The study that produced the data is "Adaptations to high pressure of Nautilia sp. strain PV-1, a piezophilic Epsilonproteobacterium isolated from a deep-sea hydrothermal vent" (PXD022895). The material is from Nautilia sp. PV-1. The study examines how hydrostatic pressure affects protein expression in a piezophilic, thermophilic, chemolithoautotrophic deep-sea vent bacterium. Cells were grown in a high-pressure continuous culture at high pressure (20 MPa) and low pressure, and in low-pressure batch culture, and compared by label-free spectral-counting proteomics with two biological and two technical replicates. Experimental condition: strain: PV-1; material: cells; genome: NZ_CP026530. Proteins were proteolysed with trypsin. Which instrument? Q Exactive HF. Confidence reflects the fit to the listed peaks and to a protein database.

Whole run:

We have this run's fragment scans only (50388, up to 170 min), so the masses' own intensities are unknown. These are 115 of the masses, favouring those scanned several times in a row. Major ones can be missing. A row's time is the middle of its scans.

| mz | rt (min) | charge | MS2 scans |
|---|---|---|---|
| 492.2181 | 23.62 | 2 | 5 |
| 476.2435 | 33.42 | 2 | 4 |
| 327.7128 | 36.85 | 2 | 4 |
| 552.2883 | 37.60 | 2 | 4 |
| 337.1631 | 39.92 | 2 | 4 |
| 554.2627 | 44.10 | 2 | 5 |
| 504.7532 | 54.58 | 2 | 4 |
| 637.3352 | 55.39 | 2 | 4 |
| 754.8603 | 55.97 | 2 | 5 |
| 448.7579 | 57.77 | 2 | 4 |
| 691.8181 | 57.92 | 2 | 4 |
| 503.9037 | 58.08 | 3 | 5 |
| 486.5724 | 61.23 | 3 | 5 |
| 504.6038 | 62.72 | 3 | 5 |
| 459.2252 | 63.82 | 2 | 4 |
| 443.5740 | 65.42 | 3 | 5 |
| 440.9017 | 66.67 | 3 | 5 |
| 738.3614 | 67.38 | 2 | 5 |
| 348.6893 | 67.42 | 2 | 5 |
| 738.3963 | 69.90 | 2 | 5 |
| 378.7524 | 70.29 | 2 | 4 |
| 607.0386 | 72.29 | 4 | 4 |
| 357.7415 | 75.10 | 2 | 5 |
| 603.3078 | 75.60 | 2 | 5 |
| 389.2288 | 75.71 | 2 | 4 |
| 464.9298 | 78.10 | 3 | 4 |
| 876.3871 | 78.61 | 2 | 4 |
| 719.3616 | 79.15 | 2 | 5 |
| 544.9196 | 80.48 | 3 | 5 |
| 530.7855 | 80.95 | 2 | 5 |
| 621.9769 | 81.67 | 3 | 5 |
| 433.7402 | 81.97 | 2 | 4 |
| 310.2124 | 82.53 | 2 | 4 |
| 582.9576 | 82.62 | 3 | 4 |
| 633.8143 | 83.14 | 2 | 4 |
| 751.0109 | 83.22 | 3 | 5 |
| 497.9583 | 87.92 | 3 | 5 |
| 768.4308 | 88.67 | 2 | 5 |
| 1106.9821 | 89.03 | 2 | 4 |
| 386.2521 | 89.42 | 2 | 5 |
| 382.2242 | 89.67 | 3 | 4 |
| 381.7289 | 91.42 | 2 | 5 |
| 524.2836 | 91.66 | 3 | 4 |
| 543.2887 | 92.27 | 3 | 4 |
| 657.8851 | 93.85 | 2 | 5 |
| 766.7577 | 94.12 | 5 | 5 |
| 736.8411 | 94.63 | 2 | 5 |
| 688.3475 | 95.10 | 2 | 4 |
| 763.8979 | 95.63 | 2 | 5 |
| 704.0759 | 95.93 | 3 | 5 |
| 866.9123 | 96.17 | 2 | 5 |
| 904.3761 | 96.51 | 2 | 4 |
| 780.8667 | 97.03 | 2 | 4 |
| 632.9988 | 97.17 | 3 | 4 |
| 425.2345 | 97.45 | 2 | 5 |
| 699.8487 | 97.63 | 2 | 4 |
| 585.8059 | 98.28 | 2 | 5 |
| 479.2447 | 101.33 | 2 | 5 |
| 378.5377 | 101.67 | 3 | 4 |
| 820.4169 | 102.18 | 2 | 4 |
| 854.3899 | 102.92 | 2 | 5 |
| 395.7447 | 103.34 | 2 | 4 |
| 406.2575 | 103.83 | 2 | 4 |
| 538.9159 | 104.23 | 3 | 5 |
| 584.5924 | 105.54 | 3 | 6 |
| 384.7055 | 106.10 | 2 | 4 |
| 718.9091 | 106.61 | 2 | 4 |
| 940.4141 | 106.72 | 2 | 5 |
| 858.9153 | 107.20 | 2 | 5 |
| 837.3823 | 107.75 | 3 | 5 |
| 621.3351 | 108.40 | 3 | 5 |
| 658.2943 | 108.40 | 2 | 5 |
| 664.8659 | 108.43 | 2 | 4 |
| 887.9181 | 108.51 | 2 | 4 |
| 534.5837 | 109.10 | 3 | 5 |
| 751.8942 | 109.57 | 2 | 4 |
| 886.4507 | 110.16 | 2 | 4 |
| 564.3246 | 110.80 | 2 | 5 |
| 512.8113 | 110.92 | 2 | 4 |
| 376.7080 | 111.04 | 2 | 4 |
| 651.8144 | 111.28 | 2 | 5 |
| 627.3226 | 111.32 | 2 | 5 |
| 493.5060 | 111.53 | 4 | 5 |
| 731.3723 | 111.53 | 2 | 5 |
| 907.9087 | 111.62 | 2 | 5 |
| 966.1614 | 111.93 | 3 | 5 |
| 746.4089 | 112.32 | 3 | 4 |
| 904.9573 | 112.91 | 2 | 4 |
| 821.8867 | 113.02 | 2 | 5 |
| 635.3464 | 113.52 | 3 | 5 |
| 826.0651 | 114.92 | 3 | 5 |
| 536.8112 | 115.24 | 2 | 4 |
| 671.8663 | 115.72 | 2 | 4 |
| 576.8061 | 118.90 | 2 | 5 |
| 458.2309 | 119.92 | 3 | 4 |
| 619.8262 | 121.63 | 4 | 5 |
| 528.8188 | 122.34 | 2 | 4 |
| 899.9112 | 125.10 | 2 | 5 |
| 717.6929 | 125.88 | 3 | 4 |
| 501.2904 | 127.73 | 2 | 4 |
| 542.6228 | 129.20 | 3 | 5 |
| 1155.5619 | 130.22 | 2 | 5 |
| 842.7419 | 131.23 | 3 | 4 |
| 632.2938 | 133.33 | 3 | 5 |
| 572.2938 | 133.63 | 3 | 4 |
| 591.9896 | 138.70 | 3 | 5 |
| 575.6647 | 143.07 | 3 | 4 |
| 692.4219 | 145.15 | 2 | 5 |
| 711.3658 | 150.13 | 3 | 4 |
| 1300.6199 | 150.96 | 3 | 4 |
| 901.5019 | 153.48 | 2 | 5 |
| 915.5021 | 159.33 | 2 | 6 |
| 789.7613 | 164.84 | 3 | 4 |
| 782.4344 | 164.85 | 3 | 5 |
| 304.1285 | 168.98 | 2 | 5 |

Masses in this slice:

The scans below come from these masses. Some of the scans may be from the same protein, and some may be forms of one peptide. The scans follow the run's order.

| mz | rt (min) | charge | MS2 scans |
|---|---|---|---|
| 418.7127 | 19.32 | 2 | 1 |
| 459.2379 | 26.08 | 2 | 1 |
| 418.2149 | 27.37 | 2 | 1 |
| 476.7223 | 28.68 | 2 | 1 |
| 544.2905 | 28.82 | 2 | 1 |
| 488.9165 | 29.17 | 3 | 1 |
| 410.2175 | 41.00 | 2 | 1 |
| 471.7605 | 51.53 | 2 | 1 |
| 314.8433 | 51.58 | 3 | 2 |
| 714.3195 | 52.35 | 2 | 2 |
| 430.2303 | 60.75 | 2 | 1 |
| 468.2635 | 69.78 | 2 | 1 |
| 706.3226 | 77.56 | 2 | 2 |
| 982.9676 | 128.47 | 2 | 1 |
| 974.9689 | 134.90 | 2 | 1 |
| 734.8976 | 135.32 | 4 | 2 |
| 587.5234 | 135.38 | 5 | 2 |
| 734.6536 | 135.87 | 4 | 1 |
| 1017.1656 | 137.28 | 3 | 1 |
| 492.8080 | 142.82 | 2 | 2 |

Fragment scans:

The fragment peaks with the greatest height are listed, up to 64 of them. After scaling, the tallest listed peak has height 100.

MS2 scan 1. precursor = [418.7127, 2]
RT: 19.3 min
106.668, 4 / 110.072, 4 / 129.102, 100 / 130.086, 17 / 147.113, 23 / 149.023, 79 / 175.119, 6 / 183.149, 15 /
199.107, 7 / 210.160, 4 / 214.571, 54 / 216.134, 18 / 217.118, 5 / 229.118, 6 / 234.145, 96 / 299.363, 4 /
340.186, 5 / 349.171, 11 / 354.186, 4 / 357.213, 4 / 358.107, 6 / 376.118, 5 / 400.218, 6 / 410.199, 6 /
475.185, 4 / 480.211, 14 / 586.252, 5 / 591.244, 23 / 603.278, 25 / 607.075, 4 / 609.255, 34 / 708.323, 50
Putative peptide: KVEMDSK
Certainty: confident, 99%
Fragment matches:
106.668, 4 n/a / 110.072, 4 n/a / 129.102, 100 y_1-H2O / 130.086, 17 y_1-NH3 / 147.113, 23 y_1 / 149.023, 79 n/a / 175.119, 6 n/a / 183.149, 15 n/a /
199.107, 7 n/a / 210.160, 4 b_2-H2O / 214.571, 54 n/a / 216.134, 18 y_2-H2O / 217.118, 5 y_2-NH3 / 229.118, 6 int VE / 234.145, 96 y_2 / 299.363, 4 n/a /
340.186, 5 b_3-NH3 / 349.171, 11 y_3 / 354.186, 4 n/a / 357.213, 4 b_3 / 358.107, 6 int EMD-H2O / 376.118, 5 int EMD / 400.218, 6 n/a / 410.199, 6 prec-NH3++ /
475.185, 4 int VEMD / 480.211, 14 y_4 / 586.252, 5 b_5-NH3 / 591.244, 23 y_5-H2O / 603.278, 25 b_5 / 607.075, 4 n/a / 609.255, 34 y_5 / 708.323, 50 y_6

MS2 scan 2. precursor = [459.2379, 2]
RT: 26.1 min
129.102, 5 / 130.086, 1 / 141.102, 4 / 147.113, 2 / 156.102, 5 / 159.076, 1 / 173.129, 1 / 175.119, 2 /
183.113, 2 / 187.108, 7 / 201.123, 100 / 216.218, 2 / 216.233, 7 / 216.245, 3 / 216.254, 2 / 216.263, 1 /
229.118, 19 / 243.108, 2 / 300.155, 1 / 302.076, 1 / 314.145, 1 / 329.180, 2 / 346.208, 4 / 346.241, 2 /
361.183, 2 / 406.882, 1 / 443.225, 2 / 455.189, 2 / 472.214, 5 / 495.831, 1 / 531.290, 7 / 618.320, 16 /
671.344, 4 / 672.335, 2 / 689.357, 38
Putative peptide: DIASANQAK
Certainty: confident, 99%
Fragment matches:
129.102, 5 y_1-H2O / 130.086, 1 y_1-NH3 / 141.102, 4 n/a / 147.113, 2 y_1 / 156.102, 5 n/a / 159.076, 1 int AS / 173.129, 1 n/a / 175.119, 2 n/a /
183.113, 2 n/a / 187.108, 7 n/a / 201.123, 100 a_2 / 216.218, 2 n/a / 216.233, 7 n/a / 216.245, 3 n/a / 216.254, 2 n/a / 216.263, 1 n/a /
229.118, 19 b_2 / 243.108, 2 int NQ / 300.155, 1 b_3 / 302.076, 1 n/a / 314.145, 1 int ANQ / 329.180, 2 y_3-NH3 / 346.208, 4 y_3 / 346.241, 2 n/a /
361.183, 2 n/a / 406.882, 1 n/a / 443.225, 2 y_4-NH3 / 455.189, 2 n/a / 472.214, 5 n/a / 495.831, 1 n/a / 531.290, 7 y_5 / 618.320, 16 y_6 /
671.344, 4 y_7-H2O / 672.335, 2 y_7-NH3 / 689.357, 38 y_7

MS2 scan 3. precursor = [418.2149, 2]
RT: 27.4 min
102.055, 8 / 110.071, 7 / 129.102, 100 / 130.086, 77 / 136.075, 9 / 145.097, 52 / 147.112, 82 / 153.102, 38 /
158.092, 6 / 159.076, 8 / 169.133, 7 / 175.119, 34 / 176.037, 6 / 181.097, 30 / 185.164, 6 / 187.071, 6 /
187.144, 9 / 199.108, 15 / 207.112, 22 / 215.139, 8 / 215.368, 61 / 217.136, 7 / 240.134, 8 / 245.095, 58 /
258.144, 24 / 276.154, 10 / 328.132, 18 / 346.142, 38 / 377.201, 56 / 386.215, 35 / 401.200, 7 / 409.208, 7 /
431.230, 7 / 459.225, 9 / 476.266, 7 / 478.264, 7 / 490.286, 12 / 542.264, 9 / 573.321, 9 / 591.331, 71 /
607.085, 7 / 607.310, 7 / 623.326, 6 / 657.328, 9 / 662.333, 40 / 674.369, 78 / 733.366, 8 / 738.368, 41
Putative peptide: PM(ox)TITEK
Certainty: confident, 99%
Fragment matches:
102.055, 8 Imm-E / 110.071, 7 n/a / 129.102, 100 y_1-H2O / 130.086, 77 y_1-NH3 / 136.075, 9 n/a / 145.097, 52 n/a / 147.112, 82 y_1 / 153.102, 38 n/a /
158.092, 6 n/a / 159.076, 8 n/a / 169.133, 7 n/a / 175.119, 34 n/a / 176.037, 6 n/a / 181.097, 30 b_2-CH4SO / 185.164, 6 n/a / 187.071, 6 n/a /
187.144, 9 int TI-CO / 199.108, 15 n/a / 207.112, 22 n/a / 215.139, 8 int TI / 215.368, 61 n/a / 217.136, 7 n/a / 240.134, 8 n/a / 245.095, 58 b_2 /
258.144, 24 y_2-H2O / 276.154, 10 y_2 / 328.132, 18 b_3-H2O / 346.142, 38 b_3 / 377.201, 56 y_3 / 386.215, 35 prec-CH4SO++ / 401.200, 7 n/a / 409.208, 7 prec-H2O++ /
431.230, 7 a_4 / 459.225, 9 b_4 / 476.266, 7 n/a / 478.264, 7 n/a / 490.286, 12 y_4 / 542.264, 9 b_5-H2O / 573.321, 9 y_5-H2O / 591.331, 71 y_5 /
607.085, 7 n/a / 607.310, 7 n/a / 623.326, 6 n/a / 657.328, 9 n/a / 662.333, 40 n/a / 674.369, 78 y_6-CH4SO / 733.366, 8 n/a / 738.368, 41 y_6

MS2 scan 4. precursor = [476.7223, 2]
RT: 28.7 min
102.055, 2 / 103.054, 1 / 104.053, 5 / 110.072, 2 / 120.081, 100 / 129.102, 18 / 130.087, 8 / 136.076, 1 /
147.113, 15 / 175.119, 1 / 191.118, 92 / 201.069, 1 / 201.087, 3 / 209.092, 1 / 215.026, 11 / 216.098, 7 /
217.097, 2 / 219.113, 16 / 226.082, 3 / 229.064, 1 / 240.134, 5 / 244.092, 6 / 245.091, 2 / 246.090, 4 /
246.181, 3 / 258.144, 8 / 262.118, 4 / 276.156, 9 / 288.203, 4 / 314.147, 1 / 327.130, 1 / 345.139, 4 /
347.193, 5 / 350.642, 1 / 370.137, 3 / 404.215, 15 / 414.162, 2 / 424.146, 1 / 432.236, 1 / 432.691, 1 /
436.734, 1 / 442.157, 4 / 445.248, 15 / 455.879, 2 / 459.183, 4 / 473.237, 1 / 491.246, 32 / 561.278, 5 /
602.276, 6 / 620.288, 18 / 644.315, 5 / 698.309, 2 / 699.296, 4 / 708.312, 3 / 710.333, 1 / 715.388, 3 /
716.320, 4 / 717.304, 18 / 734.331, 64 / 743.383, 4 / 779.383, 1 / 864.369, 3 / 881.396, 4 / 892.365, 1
Putative peptide: AFNESGAEK
Certainty: confident, 99%
Fragment matches:
102.055, 2 Imm-E / 103.054, 1 n/a / 104.053, 5 n/a / 110.072, 2 n/a / 120.081, 100 Imm-F / 129.102, 18 y_1-H2O / 130.087, 8 y_1-NH3 / 136.076, 1 n/a /
147.113, 15 y_1 / 175.119, 1 n/a / 191.118, 92 a_2 / 201.069, 1 n/a / 201.087, 3 int AE / 209.092, 1 n/a / 215.026, 11 n/a / 216.098, 7 int SGA /
217.097, 2 n/a / 219.113, 16 b_2 / 226.082, 3 int NE-H2O / 229.064, 1 n/a / 240.134, 5 n/a / 244.092, 6 int NE / 245.091, 2 n/a / 246.090, 4 n/a /
246.181, 3 n/a / 258.144, 8 y_2-H2O / 262.118, 4 int FN / 276.156, 9 y_2 / 288.203, 4 n/a / 314.147, 1 n/a / 327.130, 1 n/a / 345.139, 4 int ESGA /
347.193, 5 y_3 / 350.642, 1 n/a / 370.137, 3 n/a / 404.215, 15 y_4 / 414.162, 2 n/a / 424.146, 1 n/a / 432.236, 1 n/a / 432.691, 1 y_8-NH3++ /
436.734, 1 n/a / 442.157, 4 n/a / 445.248, 15 n/a / 455.879, 2 n/a / 459.183, 4 n/a / 473.237, 1 y_5-H2O / 491.246, 32 y_5 / 561.278, 5 n/a /
602.276, 6 y_6-H2O / 620.288, 18 y_6 / 644.315, 5 n/a / 698.309, 2 n/a / 699.296, 4 n/a / 708.312, 3 n/a / 710.333, 1 n/a / 715.388, 3 n/a /
716.320, 4 y_7-H2O / 717.304, 18 y_7-NH3 / 734.331, 64 y_7 / 743.383, 4 n/a / 779.383, 1 n/a / 864.369, 3 y_8-NH3 / 881.396, 4 y_8 / 892.365, 1 n/a

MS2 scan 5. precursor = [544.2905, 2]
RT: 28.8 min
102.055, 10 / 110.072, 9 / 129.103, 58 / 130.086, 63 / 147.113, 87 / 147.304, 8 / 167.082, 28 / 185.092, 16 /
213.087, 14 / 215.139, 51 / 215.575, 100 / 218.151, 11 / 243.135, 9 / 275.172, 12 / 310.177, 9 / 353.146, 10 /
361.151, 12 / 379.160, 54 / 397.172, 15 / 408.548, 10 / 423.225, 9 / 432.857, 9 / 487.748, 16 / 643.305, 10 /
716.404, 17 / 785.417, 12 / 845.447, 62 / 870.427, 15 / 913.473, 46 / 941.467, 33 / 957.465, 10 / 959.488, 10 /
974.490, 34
Putative peptide: LEEDRVAGAK
Certainty: confident, 99%
Fragment matches:
102.055, 10 Imm-E / 110.072, 9 n/a / 129.103, 58 y_1-H2O / 130.086, 63 y_1-NH3 / 147.113, 87 y_1 / 147.304, 8 n/a / 167.082, 28 n/a / 185.092, 16 n/a /
213.087, 14 n/a / 215.139, 51 a_2 / 215.575, 100 n/a / 218.151, 11 y_2 / 243.135, 9 b_2 / 275.172, 12 y_3 / 310.177, 9 n/a / 353.146, 10 n/a /
361.151, 12 n/a / 379.160, 54 n/a / 397.172, 15 n/a / 408.548, 10 n/a / 423.225, 9 y_8++ / 432.857, 9 n/a / 487.748, 16 y_9++ / 643.305, 10 b_5 /
716.404, 17 y_7 / 785.417, 12 n/a / 845.447, 62 y_8 / 870.427, 15 b_8 / 913.473, 46 a_9 / 941.467, 33 b_9 / 957.465, 10 y_9-NH3 / 959.488, 10 n/a /
974.490, 34 y_9

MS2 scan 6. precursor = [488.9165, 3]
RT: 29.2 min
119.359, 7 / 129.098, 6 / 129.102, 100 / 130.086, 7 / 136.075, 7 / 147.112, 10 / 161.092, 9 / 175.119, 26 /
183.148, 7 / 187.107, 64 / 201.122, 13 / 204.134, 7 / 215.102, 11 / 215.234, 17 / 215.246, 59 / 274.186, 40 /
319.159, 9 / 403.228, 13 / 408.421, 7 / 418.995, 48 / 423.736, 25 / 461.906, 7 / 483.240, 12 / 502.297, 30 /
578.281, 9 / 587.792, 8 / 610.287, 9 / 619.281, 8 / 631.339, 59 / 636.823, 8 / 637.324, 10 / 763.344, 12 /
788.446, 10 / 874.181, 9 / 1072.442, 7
Putative peptide: KVEM(ox)DSKEVEVR
Certainty: confident, 99%
Fragment matches:
119.359, 7 n/a / 129.098, 6 n/a / 129.102, 100 n/a / 130.086, 7 n/a / 136.075, 7 n/a / 147.112, 10 n/a / 161.092, 9 n/a / 175.119, 26 y_1 /
183.148, 7 n/a / 187.107, 64 n/a / 201.122, 13 n/a / 204.134, 7 n/a / 215.102, 11 n/a / 215.234, 17 n/a / 215.246, 59 n/a / 274.186, 40 y_2 /
319.159, 9 n/a / 403.228, 13 y_3 / 408.421, 7 n/a / 418.995, 48 n/a / 423.736, 25 y_7++ / 461.906, 7 n/a / 483.240, 12 prec-NH3+++ / 502.297, 30 y_4 /
578.281, 9 n/a / 587.792, 8 n/a / 610.287, 9 y_10-H2O++ / 619.281, 8 n/a / 631.339, 59 y_5 / 636.823, 8 n/a / 637.324, 10 n/a / 763.344, 12 n/a /
788.446, 10 n/a / 874.181, 9 n/a / 1072.442, 7 n/a

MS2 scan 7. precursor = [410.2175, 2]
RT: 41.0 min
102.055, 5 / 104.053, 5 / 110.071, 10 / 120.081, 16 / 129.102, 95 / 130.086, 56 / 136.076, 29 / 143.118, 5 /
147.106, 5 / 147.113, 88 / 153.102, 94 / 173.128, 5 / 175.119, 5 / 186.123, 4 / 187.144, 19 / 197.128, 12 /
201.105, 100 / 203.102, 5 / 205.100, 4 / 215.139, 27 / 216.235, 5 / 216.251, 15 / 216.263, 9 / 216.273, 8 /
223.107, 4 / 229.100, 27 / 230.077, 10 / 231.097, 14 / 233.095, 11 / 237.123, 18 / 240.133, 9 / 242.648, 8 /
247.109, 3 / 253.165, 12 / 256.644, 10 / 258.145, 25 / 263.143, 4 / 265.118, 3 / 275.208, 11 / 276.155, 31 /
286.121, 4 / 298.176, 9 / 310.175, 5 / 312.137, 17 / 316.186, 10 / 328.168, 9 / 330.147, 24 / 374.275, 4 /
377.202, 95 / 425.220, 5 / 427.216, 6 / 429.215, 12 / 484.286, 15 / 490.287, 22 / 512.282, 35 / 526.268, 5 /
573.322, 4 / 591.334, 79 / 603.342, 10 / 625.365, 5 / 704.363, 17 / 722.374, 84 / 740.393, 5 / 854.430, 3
Compared with scan 3, this peptide measures about 15.99 Da lighter. The peaks in common include that scan's y_1, y_2, y_3, y_4 and y_5. Shifted by that mass: that scan's b_2 to 229.100, b_3 to 330.147, y_6 to 722.374.
Putative peptide: PMTITEK
Certainty: confident, 99%
Fragment matches:
102.055, 5 Imm-E / 104.053, 5 Imm-M / 110.071, 10 n/a / 120.081, 16 n/a / 129.102, 95 y_1-H2O / 130.086, 56 y_1-NH3 / 136.076, 29 n/a / 143.118, 5 n/a /
147.106, 5 n/a / 147.113, 88 y_1 / 153.102, 94 n/a / 173.128, 5 n/a / 175.119, 5 n/a / 186.123, 4 n/a / 187.144, 19 int TI-CO / 197.128, 12 int TI-H2O /
201.105, 100 a_2 / 203.102, 5 int TE-CO / 205.100, 4 int MT-CO / 215.139, 27 int TI / 216.235, 5 n/a / 216.251, 15 n/a / 216.263, 9 n/a / 216.273, 8 n/a /
223.107, 4 n/a / 229.100, 27 b_2 / 230.077, 10 n/a / 231.097, 14 int TE / 233.095, 11 int MT / 237.123, 18 n/a / 240.133, 9 n/a / 242.648, 8 n/a /
247.109, 3 n/a / 253.165, 12 n/a / 256.644, 10 n/a / 258.145, 25 y_2-H2O / 263.143, 4 n/a / 265.118, 3 n/a / 275.208, 11 n/a / 276.155, 31 y_2 /
286.121, 4 n/a / 298.176, 9 int TIT-H2O / 310.175, 5 n/a / 312.137, 17 b_3-H2O / 316.186, 10 int TIT / 328.168, 9 n/a / 330.147, 24 b_3 / 374.275, 4 n/a /
377.202, 95 y_3 / 425.220, 5 b_4-H2O / 427.216, 6 n/a / 429.215, 12 n/a / 484.286, 15 n/a / 490.287, 22 y_4 / 512.282, 35 n/a / 526.268, 5 b_5-H2O /
573.322, 4 y_5-H2O / 591.334, 79 y_5 / 603.342, 10 n/a / 625.365, 5 n/a / 704.363, 17 y_6-H2O / 722.374, 84 y_6 / 740.393, 5 n/a / 854.430, 3 n/a

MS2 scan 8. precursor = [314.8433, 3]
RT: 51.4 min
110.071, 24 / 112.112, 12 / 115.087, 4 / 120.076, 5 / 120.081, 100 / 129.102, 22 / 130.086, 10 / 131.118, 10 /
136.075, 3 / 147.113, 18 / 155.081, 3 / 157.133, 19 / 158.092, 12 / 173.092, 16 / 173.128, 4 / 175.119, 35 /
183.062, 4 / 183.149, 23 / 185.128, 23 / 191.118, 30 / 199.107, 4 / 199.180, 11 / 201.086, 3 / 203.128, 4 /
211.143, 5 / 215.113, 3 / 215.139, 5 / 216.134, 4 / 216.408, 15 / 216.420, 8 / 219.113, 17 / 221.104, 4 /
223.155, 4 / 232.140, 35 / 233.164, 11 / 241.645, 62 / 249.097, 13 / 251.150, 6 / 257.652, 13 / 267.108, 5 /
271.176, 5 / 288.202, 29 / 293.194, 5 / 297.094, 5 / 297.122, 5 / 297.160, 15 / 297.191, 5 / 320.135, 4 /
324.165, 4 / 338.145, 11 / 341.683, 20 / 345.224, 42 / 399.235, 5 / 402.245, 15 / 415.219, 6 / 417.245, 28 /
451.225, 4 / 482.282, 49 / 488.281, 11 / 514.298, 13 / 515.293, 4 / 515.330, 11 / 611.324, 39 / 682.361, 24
Putative peptide: IFAEHIGR
Certainty: confident, 99%
Fragment matches:
110.071, 24 Imm-H / 112.112, 12 n/a / 115.087, 4 n/a / 120.076, 5 n/a / 120.081, 100 Imm-F / 129.102, 22 n/a / 130.086, 10 n/a / 131.118, 10 n/a /
136.075, 3 n/a / 147.113, 18 n/a / 155.081, 3 n/a / 157.133, 19 n/a / 158.092, 12 y_1-NH3 / 173.092, 16 int AE-CO / 173.128, 4 n/a / 175.119, 35 y_1 /
183.062, 4 n/a / 183.149, 23 n/a / 185.128, 23 n/a / 191.118, 30 int FA-CO / 199.107, 4 n/a / 199.180, 11 n/a / 201.086, 3 int AE / 203.128, 4 n/a /
211.143, 5 n/a / 215.113, 3 y_2-NH3 / 215.139, 5 n/a / 216.134, 4 n/a / 216.408, 15 n/a / 216.420, 8 n/a / 219.113, 17 int FA / 221.104, 4 n/a /
223.155, 4 int HI-CO / 232.140, 35 y_2 / 233.164, 11 a_2 / 241.645, 62 y_4++ / 249.097, 13 int EH-H2O / 251.150, 6 int HI / 257.652, 13 n/a / 267.108, 5 int EH /
271.176, 5 n/a / 288.202, 29 n/a / 293.194, 5 n/a / 297.094, 5 n/a / 297.122, 5 n/a / 297.160, 15 y_5-H2O++ / 297.191, 5 n/a / 320.135, 4 int AEH-H2O /
324.165, 4 n/a / 338.145, 11 int AEH / 341.683, 20 y_6++ / 345.224, 42 y_3 / 399.235, 5 n/a / 402.245, 15 n/a / 415.219, 6 y_7++ / 417.245, 28 n/a /
451.225, 4 int AEHI / 482.282, 49 y_4 / 488.281, 11 n/a / 514.298, 13 n/a / 515.293, 4 n/a / 515.330, 11 n/a / 611.324, 39 y_5 / 682.361, 24 y_6

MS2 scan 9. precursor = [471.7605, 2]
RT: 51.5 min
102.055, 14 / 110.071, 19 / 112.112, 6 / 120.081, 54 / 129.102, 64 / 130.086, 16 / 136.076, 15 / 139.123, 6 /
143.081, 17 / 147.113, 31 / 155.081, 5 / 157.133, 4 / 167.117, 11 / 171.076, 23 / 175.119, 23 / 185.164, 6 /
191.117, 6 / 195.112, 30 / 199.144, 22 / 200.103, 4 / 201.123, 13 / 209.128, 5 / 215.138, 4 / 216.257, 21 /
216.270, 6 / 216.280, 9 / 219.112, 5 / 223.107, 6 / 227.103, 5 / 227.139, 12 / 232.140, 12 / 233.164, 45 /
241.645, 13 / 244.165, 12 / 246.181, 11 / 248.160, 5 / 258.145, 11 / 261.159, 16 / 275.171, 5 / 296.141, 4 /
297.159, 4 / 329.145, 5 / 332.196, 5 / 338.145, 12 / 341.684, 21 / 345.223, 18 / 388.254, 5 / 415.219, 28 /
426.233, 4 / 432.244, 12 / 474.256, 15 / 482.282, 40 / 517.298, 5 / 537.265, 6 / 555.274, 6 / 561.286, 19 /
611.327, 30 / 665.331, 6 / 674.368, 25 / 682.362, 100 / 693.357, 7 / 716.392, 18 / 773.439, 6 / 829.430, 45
The same neutral mass as scan 8, in a different charge state and at about the same time. Shared peaks include scan 8's y_2, y_3, y_4, y_4++, y_5, y_6, y_6++ and y_7++.
Putative peptide: IFAEHIGR
Certainty: confident, 99%
Fragment matches:
102.055, 14 Imm-E / 110.071, 19 Imm-H / 112.112, 6 n/a / 120.081, 54 Imm-F / 129.102, 64 n/a / 130.086, 16 n/a / 136.076, 15 n/a / 139.123, 6 n/a /
143.081, 17 n/a / 147.113, 31 n/a / 155.081, 5 n/a / 157.133, 4 n/a / 167.117, 11 n/a / 171.076, 23 n/a / 175.119, 23 y_1 / 185.164, 6 n/a /
191.117, 6 int FA-CO / 195.112, 30 n/a / 199.144, 22 n/a / 200.103, 4 n/a / 201.123, 13 n/a / 209.128, 5 n/a / 215.138, 4 n/a / 216.257, 21 n/a /
216.270, 6 n/a / 216.280, 9 n/a / 219.112, 5 int FA / 223.107, 6 n/a / 227.103, 5 n/a / 227.139, 12 n/a / 232.140, 12 y_2 / 233.164, 45 a_2 /
241.645, 13 y_4++ / 244.165, 12 n/a / 246.181, 11 n/a / 248.160, 5 n/a / 258.145, 11 n/a / 261.159, 16 b_2 / 275.171, 5 n/a / 296.141, 4 n/a /
297.159, 4 y_5-H2O++ / 329.145, 5 n/a / 332.196, 5 b_3 / 338.145, 12 int AEH / 341.684, 21 y_6++ / 345.223, 18 y_3 / 388.254, 5 n/a / 415.219, 28 y_7++ /
426.233, 4 n/a / 432.244, 12 n/a / 474.256, 15 n/a / 482.282, 40 y_4 / 517.298, 5 n/a / 537.265, 6 n/a / 555.274, 6 n/a / 561.286, 19 n/a /
611.327, 30 y_5 / 665.331, 6 y_6-NH3 / 674.368, 25 n/a / 682.362, 100 y_6 / 693.357, 7 n/a / 716.392, 18 n/a / 773.439, 6 n/a / 829.430, 45 y_7

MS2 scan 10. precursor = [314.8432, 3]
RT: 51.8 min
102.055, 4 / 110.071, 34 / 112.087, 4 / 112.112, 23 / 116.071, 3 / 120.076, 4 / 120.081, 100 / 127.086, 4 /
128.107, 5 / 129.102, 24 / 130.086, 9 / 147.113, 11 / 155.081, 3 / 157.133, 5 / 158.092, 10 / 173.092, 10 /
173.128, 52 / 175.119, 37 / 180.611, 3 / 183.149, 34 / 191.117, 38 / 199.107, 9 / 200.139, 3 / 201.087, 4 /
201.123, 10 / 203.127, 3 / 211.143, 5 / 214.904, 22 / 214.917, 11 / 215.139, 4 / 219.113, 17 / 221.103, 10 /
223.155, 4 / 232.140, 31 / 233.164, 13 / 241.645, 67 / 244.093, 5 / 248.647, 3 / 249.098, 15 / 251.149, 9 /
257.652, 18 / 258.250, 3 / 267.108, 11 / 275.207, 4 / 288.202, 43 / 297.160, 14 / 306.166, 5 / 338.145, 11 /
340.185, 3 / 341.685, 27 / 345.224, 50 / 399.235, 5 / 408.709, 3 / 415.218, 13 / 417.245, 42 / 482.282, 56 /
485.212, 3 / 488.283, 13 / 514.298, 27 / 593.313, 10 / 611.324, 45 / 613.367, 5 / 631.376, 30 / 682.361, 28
The same precursor as scan 8 and at about the same time. Shared peaks include that scan's y_2, y_3, y_4, y_4++, y_5, y_6, y_6++ and y_7++.
Putative peptide: IFAEHIGR
Certainty: confident, 99%
Fragment matches:
102.055, 4 Imm-E / 110.071, 34 Imm-H / 112.087, 4 Imm-R-NH3 / 112.112, 23 n/a / 116.071, 3 n/a / 120.076, 4 n/a / 120.081, 100 Imm-F / 127.086, 4 n/a /
128.107, 5 n/a / 129.102, 24 n/a / 130.086, 9 n/a / 147.113, 11 n/a / 155.081, 3 n/a / 157.133, 5 n/a / 158.092, 10 y_1-NH3 / 173.092, 10 int AE-CO /
173.128, 52 n/a / 175.119, 37 y_1 / 180.611, 3 n/a / 183.149, 34 n/a / 191.117, 38 int FA-CO / 199.107, 9 n/a / 200.139, 3 n/a / 201.087, 4 int AE /
201.123, 10 n/a / 203.127, 3 n/a / 211.143, 5 n/a / 214.904, 22 n/a / 214.917, 11 n/a / 215.139, 4 n/a / 219.113, 17 int FA / 221.103, 10 n/a /
223.155, 4 int HI-CO / 232.140, 31 y_2 / 233.164, 13 a_2 / 241.645, 67 y_4++ / 244.093, 5 n/a / 248.647, 3 n/a / 249.098, 15 int EH-H2O / 251.149, 9 int HI /
257.652, 18 n/a / 258.250, 3 n/a / 267.108, 11 int EH / 275.207, 4 n/a / 288.202, 43 n/a / 297.160, 14 y_5-H2O++ / 306.166, 5 y_5++ / 338.145, 11 int AEH /
340.185, 3 n/a / 341.685, 27 y_6++ / 345.224, 50 y_3 / 399.235, 5 n/a / 408.709, 3 n/a / 415.218, 13 y_7++ / 417.245, 42 n/a / 482.282, 56 y_4 /
485.212, 3 int FAEH / 488.283, 13 n/a / 514.298, 27 n/a / 593.313, 10 y_5-H2O / 611.324, 45 y_5 / 613.367, 5 n/a / 631.376, 30 n/a / 682.361, 28 y_6

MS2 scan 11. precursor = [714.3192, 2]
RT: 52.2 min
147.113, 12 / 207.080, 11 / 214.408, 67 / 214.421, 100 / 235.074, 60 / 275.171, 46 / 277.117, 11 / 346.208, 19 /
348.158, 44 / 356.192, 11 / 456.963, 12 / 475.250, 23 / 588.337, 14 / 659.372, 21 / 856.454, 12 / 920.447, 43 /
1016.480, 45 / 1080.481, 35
Putative peptide: M(ox)SLC(cam)NM(ox)AIEAGAK
Certainty: confident, 99%
Fragment matches:
147.113, 12 y_1 / 207.080, 11 a_2 / 214.408, 67 n/a / 214.421, 100 n/a / 235.074, 60 b_2 / 275.171, 46 y_3 / 277.117, 11 n/a / 346.208, 19 y_4 /
348.158, 44 b_3 / 356.192, 11 n/a / 456.963, 12 n/a / 475.250, 23 y_5 / 588.337, 14 y_6 / 659.372, 21 y_7 / 856.454, 12 y_9-CH4SO / 920.447, 43 y_9 /
1016.480, 45 y_10-CH4SO / 1080.481, 35 y_10

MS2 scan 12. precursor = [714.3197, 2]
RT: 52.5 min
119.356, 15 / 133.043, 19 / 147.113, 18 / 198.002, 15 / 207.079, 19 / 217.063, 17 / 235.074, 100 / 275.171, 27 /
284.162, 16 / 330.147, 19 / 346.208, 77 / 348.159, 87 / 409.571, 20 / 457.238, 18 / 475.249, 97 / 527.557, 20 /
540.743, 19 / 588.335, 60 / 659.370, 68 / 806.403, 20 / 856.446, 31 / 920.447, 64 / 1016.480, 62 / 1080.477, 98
The same precursor as scan 11 and at about the same time. The peaks in common include that scan's y_1, y_3, y_4, y_5, y_6, y_7, y_9 and y_10.
Putative peptide: M(ox)SLC(cam)NM(ox)AIEAGAK
Certainty: confident, 99%
Fragment matches:
119.356, 15 n/a / 133.043, 19 Imm-C(cam) / 147.113, 18 y_1 / 198.002, 15 n/a / 207.079, 19 a_2 / 217.063, 17 b_2-H2O / 235.074, 100 b_2 / 275.171, 27 y_3 /
284.162, 16 b_3-CH4SO / 330.147, 19 b_3-H2O / 346.208, 77 y_4 / 348.159, 87 b_3 / 409.571, 20 n/a / 457.238, 18 y_5-H2O / 475.249, 97 y_5 / 527.557, 20 n/a /
540.743, 19 y_10++ / 588.335, 60 y_6 / 659.370, 68 y_7 / 806.403, 20 y_8 / 856.446, 31 y_9-CH4SO / 920.447, 64 y_9 / 1016.480, 62 y_10-CH4SO / 1080.477, 98 y_10

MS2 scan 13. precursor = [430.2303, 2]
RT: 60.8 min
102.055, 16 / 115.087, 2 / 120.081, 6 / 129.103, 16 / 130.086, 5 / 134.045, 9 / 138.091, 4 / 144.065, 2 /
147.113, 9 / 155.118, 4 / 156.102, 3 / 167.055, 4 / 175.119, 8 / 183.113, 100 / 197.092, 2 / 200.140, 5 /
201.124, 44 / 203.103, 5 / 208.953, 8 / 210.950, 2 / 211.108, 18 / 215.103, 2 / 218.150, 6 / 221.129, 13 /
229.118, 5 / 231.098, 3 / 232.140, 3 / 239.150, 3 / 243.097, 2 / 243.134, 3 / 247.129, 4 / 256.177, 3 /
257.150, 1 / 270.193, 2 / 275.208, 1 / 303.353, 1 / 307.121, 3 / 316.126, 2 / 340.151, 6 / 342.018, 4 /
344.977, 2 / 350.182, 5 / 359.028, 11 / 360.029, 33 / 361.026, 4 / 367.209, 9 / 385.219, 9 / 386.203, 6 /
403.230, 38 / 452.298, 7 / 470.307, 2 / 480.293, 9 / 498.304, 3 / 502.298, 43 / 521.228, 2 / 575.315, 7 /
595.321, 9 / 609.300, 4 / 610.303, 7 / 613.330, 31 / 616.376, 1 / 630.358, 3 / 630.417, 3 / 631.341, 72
Putative peptide: EVEVRID
Certainty: confident, 99%
Fragment matches:
102.055, 16 a_1 / 115.087, 2 n/a / 120.081, 6 n/a / 129.103, 16 n/a / 130.086, 5 n/a / 134.045, 9 y_1 / 138.091, 4 n/a / 144.065, 2 n/a /
147.113, 9 n/a / 155.118, 4 n/a / 156.102, 3 n/a / 167.055, 4 n/a / 175.119, 8 n/a / 183.113, 100 n/a / 197.092, 2 n/a / 200.140, 5 n/a /
201.124, 44 a_2 / 203.103, 5 n/a / 208.953, 8 n/a / 210.950, 2 n/a / 211.108, 18 b_2-H2O / 215.103, 2 n/a / 218.150, 6 n/a / 221.129, 13 n/a /
229.118, 5 b_2 / 231.098, 3 n/a / 232.140, 3 n/a / 239.150, 3 n/a / 243.097, 2 n/a / 243.134, 3 n/a / 247.129, 4 y_2 / 256.177, 3 int VR /
257.150, 1 n/a / 270.193, 2 int RI / 275.208, 1 n/a / 303.353, 1 n/a / 307.121, 3 n/a / 316.126, 2 n/a / 340.151, 6 b_3-H2O / 342.018, 4 n/a /
344.977, 2 n/a / 350.182, 5 n/a / 359.028, 11 n/a / 360.029, 33 n/a / 361.026, 4 n/a / 367.209, 9 n/a / 385.219, 9 y_3-H2O / 386.203, 6 y_3-NH3 /
403.230, 38 y_3 / 452.298, 7 n/a / 470.307, 2 n/a / 480.293, 9 n/a / 498.304, 3 int EVRI / 502.298, 43 y_4 / 521.228, 2 n/a / 575.315, 7 n/a /
595.321, 9 b_5-H2O / 609.300, 4 n/a / 610.303, 7 n/a / 613.330, 31 b_5 / 616.376, 1 n/a / 630.358, 3 n/a / 630.417, 3 n/a / 631.341, 72 y_5

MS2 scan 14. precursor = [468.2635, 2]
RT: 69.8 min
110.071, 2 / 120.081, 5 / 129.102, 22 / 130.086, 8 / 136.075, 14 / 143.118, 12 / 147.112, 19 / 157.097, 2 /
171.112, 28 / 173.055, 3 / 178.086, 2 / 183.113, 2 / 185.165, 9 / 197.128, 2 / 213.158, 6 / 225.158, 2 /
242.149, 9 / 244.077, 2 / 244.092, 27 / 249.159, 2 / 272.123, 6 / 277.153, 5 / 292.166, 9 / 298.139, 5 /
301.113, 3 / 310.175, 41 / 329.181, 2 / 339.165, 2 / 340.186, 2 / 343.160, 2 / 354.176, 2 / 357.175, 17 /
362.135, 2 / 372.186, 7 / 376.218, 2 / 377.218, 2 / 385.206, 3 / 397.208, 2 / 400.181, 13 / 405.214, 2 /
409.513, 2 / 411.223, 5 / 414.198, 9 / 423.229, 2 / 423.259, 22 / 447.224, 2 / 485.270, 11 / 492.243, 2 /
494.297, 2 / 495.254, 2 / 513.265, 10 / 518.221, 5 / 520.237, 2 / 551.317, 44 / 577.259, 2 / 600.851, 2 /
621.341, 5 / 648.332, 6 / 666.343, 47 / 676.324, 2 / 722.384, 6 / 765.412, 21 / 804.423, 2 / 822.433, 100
Putative peptide: IGVDGALYK
Certainty: confident, 99%
Fragment matches:
110.071, 2 n/a / 120.081, 5 n/a / 129.102, 22 y_1-H2O / 130.086, 8 y_1-NH3 / 136.075, 14 Imm-Y / 143.118, 12 a_2 / 147.112, 19 y_1 / 157.097, 2 int GV /
171.112, 28 b_2 / 173.055, 3 int DG / 178.086, 2 n/a / 183.113, 2 n/a / 185.165, 9 n/a / 197.128, 2 n/a / 213.158, 6 n/a / 225.158, 2 n/a /
242.149, 9 int GAL / 244.077, 2 n/a / 244.092, 27 int DGA / 249.159, 2 int LY-CO / 272.123, 6 int GVD / 277.153, 5 int LY / 292.166, 9 y_2-H2O / 298.139, 5 n/a /
301.113, 3 n/a / 310.175, 41 y_2 / 329.181, 2 n/a / 339.165, 2 n/a / 340.186, 2 n/a / 343.160, 2 int VDGA / 354.176, 2 n/a / 357.175, 17 int DGAL /
362.135, 2 n/a / 372.186, 7 n/a / 376.218, 2 n/a / 377.218, 2 n/a / 385.206, 3 b_4 / 397.208, 2 n/a / 400.181, 13 n/a / 405.214, 2 int GALY /
409.513, 2 n/a / 411.223, 5 n/a / 414.198, 9 n/a / 423.229, 2 n/a / 423.259, 22 y_3 / 447.224, 2 n/a / 485.270, 11 a_6 / 492.243, 2 n/a /
494.297, 2 y_4 / 495.254, 2 b_6-H2O / 513.265, 10 b_6 / 518.221, 5 n/a / 520.237, 2 n/a / 551.317, 44 y_5 / 577.259, 2 n/a / 600.851, 2 n/a /
621.341, 5 n/a / 648.332, 6 y_6-H2O / 666.343, 47 y_6 / 676.324, 2 n/a / 722.384, 6 n/a / 765.412, 21 y_7 / 804.423, 2 y_8-H2O / 822.433, 100 y_8

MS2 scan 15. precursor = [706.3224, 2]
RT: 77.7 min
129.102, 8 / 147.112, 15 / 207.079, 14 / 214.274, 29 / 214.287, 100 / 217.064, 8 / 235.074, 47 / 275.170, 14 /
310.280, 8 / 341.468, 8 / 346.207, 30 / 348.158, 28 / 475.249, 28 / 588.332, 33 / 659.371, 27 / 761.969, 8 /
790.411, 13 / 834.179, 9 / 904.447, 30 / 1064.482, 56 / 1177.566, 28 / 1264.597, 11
Against scan 11, this peptide measures about 15.99 Da lighter. Recurring here: scan 11's b_2, b_3, y_1, y_3, y_4, y_5, y_6 and y_7. Moved by the same mass: scan 11's y_9 to 904.447, y_10 to 1064.482.
Putative peptide: M(ox)SLC(cam)NMAIEAGAK
Certainty: confident, 99%
Fragment matches:
129.102, 8 y_1-H2O / 147.112, 15 y_1 / 207.079, 14 a_2 / 214.274, 29 n/a / 214.287, 100 n/a / 217.064, 8 b_2-H2O / 235.074, 47 b_2 / 275.170, 14 y_3 /
310.280, 8 n/a / 341.468, 8 n/a / 346.207, 30 y_4 / 348.158, 28 b_3 / 475.249, 28 y_5 / 588.332, 33 y_6 / 659.371, 27 y_7 / 761.969, 8 n/a /
790.411, 13 y_8 / 834.179, 9 n/a / 904.447, 30 y_9 / 1064.482, 56 y_10 / 1177.566, 28 y_11 / 1264.597, 11 y_12

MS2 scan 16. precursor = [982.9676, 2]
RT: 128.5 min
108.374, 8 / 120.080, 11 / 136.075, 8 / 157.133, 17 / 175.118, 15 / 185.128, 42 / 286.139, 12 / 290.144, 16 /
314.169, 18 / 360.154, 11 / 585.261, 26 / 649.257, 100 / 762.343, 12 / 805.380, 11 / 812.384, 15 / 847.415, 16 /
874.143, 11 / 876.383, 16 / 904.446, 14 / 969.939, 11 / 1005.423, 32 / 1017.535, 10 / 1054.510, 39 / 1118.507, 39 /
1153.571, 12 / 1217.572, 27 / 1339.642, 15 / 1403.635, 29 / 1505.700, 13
Putative peptide: ALEFTGEVIENLPM(ox)DDR
Certainty: confident, 99%
Fragment matches:
108.374, 8 n/a / 120.080, 11 Imm-F / 136.075, 8 n/a / 157.133, 17 a_2 / 175.118, 15 y_1 / 185.128, 42 b_2 / 286.139, 12 int GEV / 290.144, 16 y_2 /
314.169, 18 b_3 / 360.154, 11 n/a / 585.261, 26 y_5-CH4SO / 649.257, 100 y_5 / 762.343, 12 y_6 / 805.380, 11 n/a / 812.384, 15 y_7-CH4SO / 847.415, 16 b_8 /
874.143, 11 n/a / 876.383, 16 y_7 / 904.446, 14 n/a / 969.939, 11 n/a / 1005.423, 32 y_8 / 1017.535, 10 n/a / 1054.510, 39 y_9-CH4SO / 1118.507, 39 y_9 /
1153.571, 12 y_10-CH4SO / 1217.572, 27 y_10 / 1339.642, 15 y_12-CH4SO / 1403.635, 29 y_12 / 1505.700, 13 n/a

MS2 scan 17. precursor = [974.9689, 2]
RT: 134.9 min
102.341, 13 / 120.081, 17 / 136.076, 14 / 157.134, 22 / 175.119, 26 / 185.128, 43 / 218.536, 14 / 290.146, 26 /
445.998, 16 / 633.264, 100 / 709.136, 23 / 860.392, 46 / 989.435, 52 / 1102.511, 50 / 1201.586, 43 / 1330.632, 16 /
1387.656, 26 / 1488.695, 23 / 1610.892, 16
Relative to scan 16, the neutral mass is about 16.00 Da lighter. Shared peaks include scan 16's b_2, y_1 and y_2. Shifted by that mass: that scan's y_5 to 633.264, y_7 to 860.392, y_8 to 989.435, y_9 to 1102.511, y_10 to 1201.586.
Putative peptide: ALEFTGEVIENLPMDDR
Certainty: confident, 99%
Fragment matches:
102.341, 13 n/a / 120.081, 17 Imm-F / 136.076, 14 n/a / 157.134, 22 a_2 / 175.119, 26 y_1 / 185.128, 43 b_2 / 218.536, 14 n/a / 290.146, 26 y_2 /
445.998, 16 n/a / 633.264, 100 y_5 / 709.136, 23 n/a / 860.392, 46 y_7 / 989.435, 52 y_8 / 1102.511, 50 y_9 / 1201.586, 43 y_10 / 1330.632, 16 y_11 /
1387.656, 26 y_12 / 1488.695, 23 y_13 / 1610.892, 16 n/a

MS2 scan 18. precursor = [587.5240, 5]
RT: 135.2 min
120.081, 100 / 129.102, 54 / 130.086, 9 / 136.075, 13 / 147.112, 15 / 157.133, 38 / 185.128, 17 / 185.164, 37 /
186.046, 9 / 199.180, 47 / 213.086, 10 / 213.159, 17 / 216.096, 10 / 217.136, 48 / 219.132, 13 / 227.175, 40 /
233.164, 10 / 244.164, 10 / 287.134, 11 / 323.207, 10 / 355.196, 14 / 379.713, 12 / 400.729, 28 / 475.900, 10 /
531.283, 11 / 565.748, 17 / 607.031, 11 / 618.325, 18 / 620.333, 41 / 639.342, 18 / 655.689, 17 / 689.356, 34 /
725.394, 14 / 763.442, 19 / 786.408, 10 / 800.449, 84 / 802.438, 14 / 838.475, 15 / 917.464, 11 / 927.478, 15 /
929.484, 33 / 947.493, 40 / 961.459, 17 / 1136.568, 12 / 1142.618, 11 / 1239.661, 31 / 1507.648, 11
Compared with scan 2, the neutral mass is about 2016.12 Da heavier. The peaks in common include that scan's y_1, y_5, y_6 and y_7.
Putative peptide: LAKPDNFAIVLDHFIPPKDIASANQAK
Certainty: probable, 90%
Fragment matches:
120.081, 100 Imm-F / 129.102, 54 y_1-H2O / 130.086, 9 y_1-NH3 / 136.075, 13 n/a / 147.112, 15 y_1 / 157.133, 38 a_2 / 185.128, 17 b_2 / 185.164, 37 n/a /
186.046, 9 n/a / 199.180, 47 n/a / 213.086, 10 n/a / 213.159, 17 n/a / 216.096, 10 n/a / 217.136, 48 n/a / 219.132, 13 n/a / 227.175, 40 n/a /
233.164, 10 n/a / 244.164, 10 n/a / 287.134, 11 n/a / 323.207, 10 int PPK / 355.196, 14 n/a / 379.713, 12 n/a / 400.729, 28 n/a / 475.900, 10 n/a /
531.283, 11 y_5 / 565.748, 17 n/a / 607.031, 11 n/a / 618.325, 18 y_6 / 620.333, 41 y_12++ / 639.342, 18 b_6 / 655.689, 17 n/a / 689.356, 34 y_7 /
725.394, 14 n/a / 763.442, 19 n/a / 786.408, 10 b_7 / 800.449, 84 n/a / 802.438, 14 y_8 / 838.475, 15 n/a / 917.464, 11 y_9 / 927.478, 15 n/a /
929.484, 33 n/a / 947.493, 40 n/a / 961.459, 17 n/a / 1136.568, 12 n/a / 1142.618, 11 y_11 / 1239.661, 31 y_12 / 1507.648, 11 n/a

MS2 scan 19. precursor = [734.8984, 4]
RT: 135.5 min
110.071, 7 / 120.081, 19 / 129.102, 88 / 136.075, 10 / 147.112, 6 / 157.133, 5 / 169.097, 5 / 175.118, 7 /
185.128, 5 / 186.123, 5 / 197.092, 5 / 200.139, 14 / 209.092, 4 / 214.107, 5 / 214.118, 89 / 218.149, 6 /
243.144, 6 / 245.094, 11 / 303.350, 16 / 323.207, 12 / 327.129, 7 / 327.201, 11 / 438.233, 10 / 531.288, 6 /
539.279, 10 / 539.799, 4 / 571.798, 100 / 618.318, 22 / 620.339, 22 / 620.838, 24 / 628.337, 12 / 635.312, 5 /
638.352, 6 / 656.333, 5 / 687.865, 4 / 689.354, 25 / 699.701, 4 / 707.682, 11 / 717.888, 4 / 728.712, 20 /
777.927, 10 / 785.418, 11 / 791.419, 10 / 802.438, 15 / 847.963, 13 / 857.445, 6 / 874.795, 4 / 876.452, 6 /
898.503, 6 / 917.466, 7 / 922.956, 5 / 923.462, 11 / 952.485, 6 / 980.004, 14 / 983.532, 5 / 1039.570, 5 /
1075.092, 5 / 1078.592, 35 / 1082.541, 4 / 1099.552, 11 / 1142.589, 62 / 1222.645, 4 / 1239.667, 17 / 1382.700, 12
Putative peptide: LAKPDNFAIVLDHFIPPKDIASANQAK with an M+3 precursor
Certainty: probable, 90%
Fragment matches:
110.071, 7 Imm-H / 120.081, 19 Imm-F / 129.102, 88 y_1-H2O / 136.075, 10 n/a / 147.112, 6 y_1 / 157.133, 5 a_2 / 169.097, 5 n/a / 175.118, 7 n/a /
185.128, 5 b_2 / 186.123, 5 n/a / 197.092, 5 n/a / 200.139, 14 y_2-H2O / 209.092, 4 n/a / 214.107, 5 n/a / 214.118, 89 n/a / 218.149, 6 y_2 /
243.144, 6 n/a / 245.094, 11 n/a / 303.350, 16 n/a / 323.207, 12 int PPK / 327.129, 7 int PDN / 327.201, 11 n/a / 438.233, 10 int PPKD / 531.288, 6 y_5 /
539.279, 10 n/a / 539.799, 4 n/a / 571.798, 100 n/a / 618.318, 22 y_6 / 620.339, 22 y_12++ / 620.838, 24 y_12++ iso1 / 628.337, 12 n/a / 635.312, 5 n/a /
638.352, 6 n/a / 656.333, 5 n/a / 687.865, 4 n/a / 689.354, 25 y_7 / 699.701, 4 n/a / 707.682, 11 n/a / 717.888, 4 b_13++ / 728.712, 20 n/a /
777.927, 10 n/a / 785.418, 11 y_8-NH3 / 791.419, 10 b_14++ / 802.438, 15 y_8 / 847.963, 13 b_15++ / 857.445, 6 b_8 / 874.795, 4 n/a / 876.452, 6 y_16++ /
898.503, 6 n/a / 917.466, 7 y_9 / 922.956, 5 n/a / 923.462, 11 n/a / 952.485, 6 n/a / 980.004, 14 n/a / 983.532, 5 n/a / 1039.570, 5 n/a /
1075.092, 5 n/a / 1078.592, 35 n/a / 1082.541, 4 n/a / 1099.552, 11 n/a / 1142.589, 62 n/a / 1222.645, 4 y_12-NH3 / 1239.667, 17 y_12 / 1382.700, 12 n/a

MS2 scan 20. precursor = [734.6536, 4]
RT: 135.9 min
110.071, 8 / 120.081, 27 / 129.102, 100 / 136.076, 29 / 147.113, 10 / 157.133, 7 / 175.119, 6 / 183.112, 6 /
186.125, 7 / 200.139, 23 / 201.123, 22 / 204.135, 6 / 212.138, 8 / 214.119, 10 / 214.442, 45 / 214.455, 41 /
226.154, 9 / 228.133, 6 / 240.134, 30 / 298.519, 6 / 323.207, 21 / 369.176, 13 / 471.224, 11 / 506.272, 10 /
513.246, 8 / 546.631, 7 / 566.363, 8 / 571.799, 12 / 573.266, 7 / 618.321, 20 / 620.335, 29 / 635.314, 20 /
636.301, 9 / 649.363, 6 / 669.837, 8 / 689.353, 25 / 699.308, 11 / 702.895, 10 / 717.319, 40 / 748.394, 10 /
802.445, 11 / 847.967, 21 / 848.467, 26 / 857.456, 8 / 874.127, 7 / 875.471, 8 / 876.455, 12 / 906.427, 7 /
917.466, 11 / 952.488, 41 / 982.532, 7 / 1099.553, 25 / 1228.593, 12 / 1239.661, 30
Putative peptide: LAKPDNFAIVLDHFIPPKDIASANQAK with an M+2 precursor
Certainty: probable, 90%
Fragment matches:
110.071, 8 Imm-H / 120.081, 27 Imm-F / 129.102, 100 y_1-H2O / 136.076, 29 n/a / 147.113, 10 y_1 / 157.133, 7 a_2 / 175.119, 6 n/a / 183.112, 6 n/a /
186.125, 7 n/a / 200.139, 23 y_2-H2O / 201.123, 22 y_2-NH3 / 204.135, 6 n/a / 212.138, 8 n/a / 214.119, 10 n/a / 214.442, 45 n/a / 214.455, 41 n/a /
226.154, 9 n/a / 228.133, 6 n/a / 240.134, 30 n/a / 298.519, 6 n/a / 323.207, 21 int PPK / 369.176, 13 n/a / 471.224, 11 n/a / 506.272, 10 n/a /
513.246, 8 int LDHF / 546.631, 7 n/a / 566.363, 8 n/a / 571.799, 12 n/a / 573.266, 7 n/a / 618.321, 20 y_6 / 620.335, 29 y_12++ / 635.314, 20 n/a /
636.301, 9 n/a / 649.363, 6 b_12++ / 669.837, 8 n/a / 689.353, 25 y_7 / 699.308, 11 n/a / 702.895, 10 n/a / 717.319, 40 n/a / 748.394, 10 n/a /
802.445, 11 y_8 / 847.967, 21 b_15++ / 848.467, 26 b_15++ iso1 / 857.456, 8 b_8 / 874.127, 7 n/a / 875.471, 8 n/a / 876.455, 12 y_16++ / 906.427, 7 n/a /
917.466, 11 y_9 / 952.488, 41 n/a / 982.532, 7 y_18++ / 1099.553, 25 n/a / 1228.593, 12 n/a / 1239.661, 30 y_12

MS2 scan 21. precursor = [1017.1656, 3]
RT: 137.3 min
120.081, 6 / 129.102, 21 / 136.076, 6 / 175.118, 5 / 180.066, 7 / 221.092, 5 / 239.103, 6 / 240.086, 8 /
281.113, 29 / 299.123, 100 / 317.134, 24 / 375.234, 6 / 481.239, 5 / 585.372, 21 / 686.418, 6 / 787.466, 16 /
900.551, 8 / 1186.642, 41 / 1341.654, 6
Putative peptide: EVKPGEIIM(ox)C(cam)DVDM(ox)TIGNDITTPISIR
Certainty: probable, 90%
Fragment matches:
120.081, 6 n/a / 129.102, 21 n/a / 136.076, 6 n/a / 175.118, 5 y_1 / 180.066, 7 n/a / 221.092, 5 n/a / 239.103, 6 n/a / 240.086, 8 n/a /
281.113, 29 n/a / 299.123, 100 n/a / 317.134, 24 n/a / 375.234, 6 y_3 / 481.239, 5 n/a / 585.372, 21 y_5 / 686.418, 6 y_6 / 787.466, 16 y_7 /
900.551, 8 y_8 / 1186.642, 41 y_11 / 1341.654, 6 n/a

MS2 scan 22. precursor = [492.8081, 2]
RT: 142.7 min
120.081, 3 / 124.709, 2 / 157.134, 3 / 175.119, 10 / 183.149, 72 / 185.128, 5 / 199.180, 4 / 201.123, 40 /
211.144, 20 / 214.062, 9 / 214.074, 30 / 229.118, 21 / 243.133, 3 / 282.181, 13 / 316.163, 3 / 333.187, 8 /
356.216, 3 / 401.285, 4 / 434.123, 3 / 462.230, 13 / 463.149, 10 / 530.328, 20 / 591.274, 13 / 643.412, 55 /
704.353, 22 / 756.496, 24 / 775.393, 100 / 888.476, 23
Putative peptide: DLILELIR
Certainty: confident, 99%
Fragment matches:
120.081, 3 n/a / 124.709, 2 n/a / 157.134, 3 n/a / 175.119, 10 y_1 / 183.149, 72 n/a / 185.128, 5 n/a / 199.180, 4 n/a / 201.123, 40 a_2 /
211.144, 20 n/a / 214.062, 9 n/a / 214.074, 30 n/a / 229.118, 21 b_2 / 243.133, 3 n/a / 282.181, 13 n/a / 316.163, 3 n/a / 333.187, 8 n/a /
356.216, 3 int ILE / 401.285, 4 y_3 / 434.123, 3 n/a / 462.230, 13 n/a / 463.149, 10 n/a / 530.328, 20 y_4 / 591.274, 13 n/a / 643.412, 55 y_5 /
704.353, 22 n/a / 756.496, 24 y_6 / 775.393, 100 n/a / 888.476, 23 n/a

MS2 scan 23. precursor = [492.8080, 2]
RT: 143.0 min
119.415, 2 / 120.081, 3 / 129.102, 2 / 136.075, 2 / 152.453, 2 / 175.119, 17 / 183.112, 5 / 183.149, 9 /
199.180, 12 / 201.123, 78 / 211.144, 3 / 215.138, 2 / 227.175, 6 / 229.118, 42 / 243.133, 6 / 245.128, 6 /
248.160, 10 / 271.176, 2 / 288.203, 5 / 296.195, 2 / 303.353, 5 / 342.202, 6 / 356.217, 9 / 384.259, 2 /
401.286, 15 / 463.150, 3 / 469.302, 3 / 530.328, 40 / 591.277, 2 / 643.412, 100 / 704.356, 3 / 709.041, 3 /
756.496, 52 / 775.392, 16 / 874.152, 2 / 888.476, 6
Same precursor as scan 22 and at about the same time. The peaks in common include scan 22's b_2, y_1, y_3, y_4, y_5 and y_6.
Putative peptide: DLILELIR
Certainty: confident, 99%
Fragment matches:
119.415, 2 n/a / 120.081, 3 n/a / 129.102, 2 n/a / 136.075, 2 n/a / 152.453, 2 n/a / 175.119, 17 y_1 / 183.112, 5 n/a / 183.149, 9 n/a /
199.180, 12 int LI-CO / 201.123, 78 a_2 / 211.144, 3 n/a / 215.138, 2 int LE-CO / 227.175, 6 int LI / 229.118, 42 b_2 / 243.133, 6 int LE / 245.128, 6 n/a /
248.160, 10 n/a / 271.176, 2 y_2-NH3 / 288.203, 5 y_2 / 296.195, 2 n/a / 303.353, 5 n/a / 342.202, 6 b_3 / 356.217, 9 int ILE / 384.259, 2 y_3-NH3 /
401.286, 15 y_3 / 463.150, 3 n/a / 469.302, 3 int LILE / 530.328, 40 y_4 / 591.277, 2 n/a / 643.412, 100 y_5 / 704.356, 3 n/a / 709.041, 3 n/a /
756.496, 52 y_6 / 775.392, 16 n/a / 874.152, 2 n/a / 888.476, 6 n/a

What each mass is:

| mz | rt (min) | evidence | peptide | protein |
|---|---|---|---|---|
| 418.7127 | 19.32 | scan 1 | KVEMDSK | purE |
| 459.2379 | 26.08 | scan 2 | DIASANQAK | leuC |
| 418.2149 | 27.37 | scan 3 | PM(ox)TITEK | leuC |
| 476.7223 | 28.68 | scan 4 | AFNESGAEK | leuC |
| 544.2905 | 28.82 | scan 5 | LEEDRVAGAK | purE |
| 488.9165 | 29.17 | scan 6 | KVEM(ox)DSKEVEVR | purE |
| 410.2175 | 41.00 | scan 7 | PMTITEK | leuC |
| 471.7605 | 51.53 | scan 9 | IFAEHIGR | leuC |
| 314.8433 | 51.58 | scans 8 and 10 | IFAEHIGR | leuC |
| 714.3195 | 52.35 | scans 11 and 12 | M(ox)SLC(cam)NM(ox)AIEAGAK | leuC |
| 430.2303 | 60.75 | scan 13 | EVEVRID | purE |
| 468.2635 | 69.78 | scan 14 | IGVDGALYK | leuC |
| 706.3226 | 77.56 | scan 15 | M(ox)SLC(cam)NMAIEAGAK | leuC |
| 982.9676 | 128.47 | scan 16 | ALEFTGEVIENLPM(ox)DDR | leuC |
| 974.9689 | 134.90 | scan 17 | ALEFTGEVIENLPMDDR | leuC |
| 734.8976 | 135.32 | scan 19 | LAKPDNFAIVLDHFIPPKDIASANQAK with an M+3 precursor | leuC |
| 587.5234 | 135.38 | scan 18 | LAKPDNFAIVLDHFIPPKDIASANQAK | leuC |
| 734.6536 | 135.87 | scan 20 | LAKPDNFAIVLDHFIPPKDIASANQAK with an M+2 precursor | leuC |
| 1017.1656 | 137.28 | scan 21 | EVKPGEIIM(ox)C(cam)DVDM(ox)TIGNDITTPISIR | leuC |
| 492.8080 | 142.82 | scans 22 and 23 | DLILELIR | leuC |

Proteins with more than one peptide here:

- Scans 1, 5, 6 and 13: 4 peptides of N5-carboxyaminoimidazole ribonucleotide mutase (purE, B9L665, Nautilia profundicola). These scans cover residues 142-165 of its 165 residues.
- Scans 2, 3, 4, 7, 8, 9, 10, 11, 12, 14, 15, 16, 17, 18, 19, 20, 21, 22 and 23: 10 peptides of 3-isopropylmalate dehydratase large subunit (leuC, B9L6Y8, Nautilia profundicola). These scans cover residues 2-79, 176-183 and 185-223 of its 425 residues.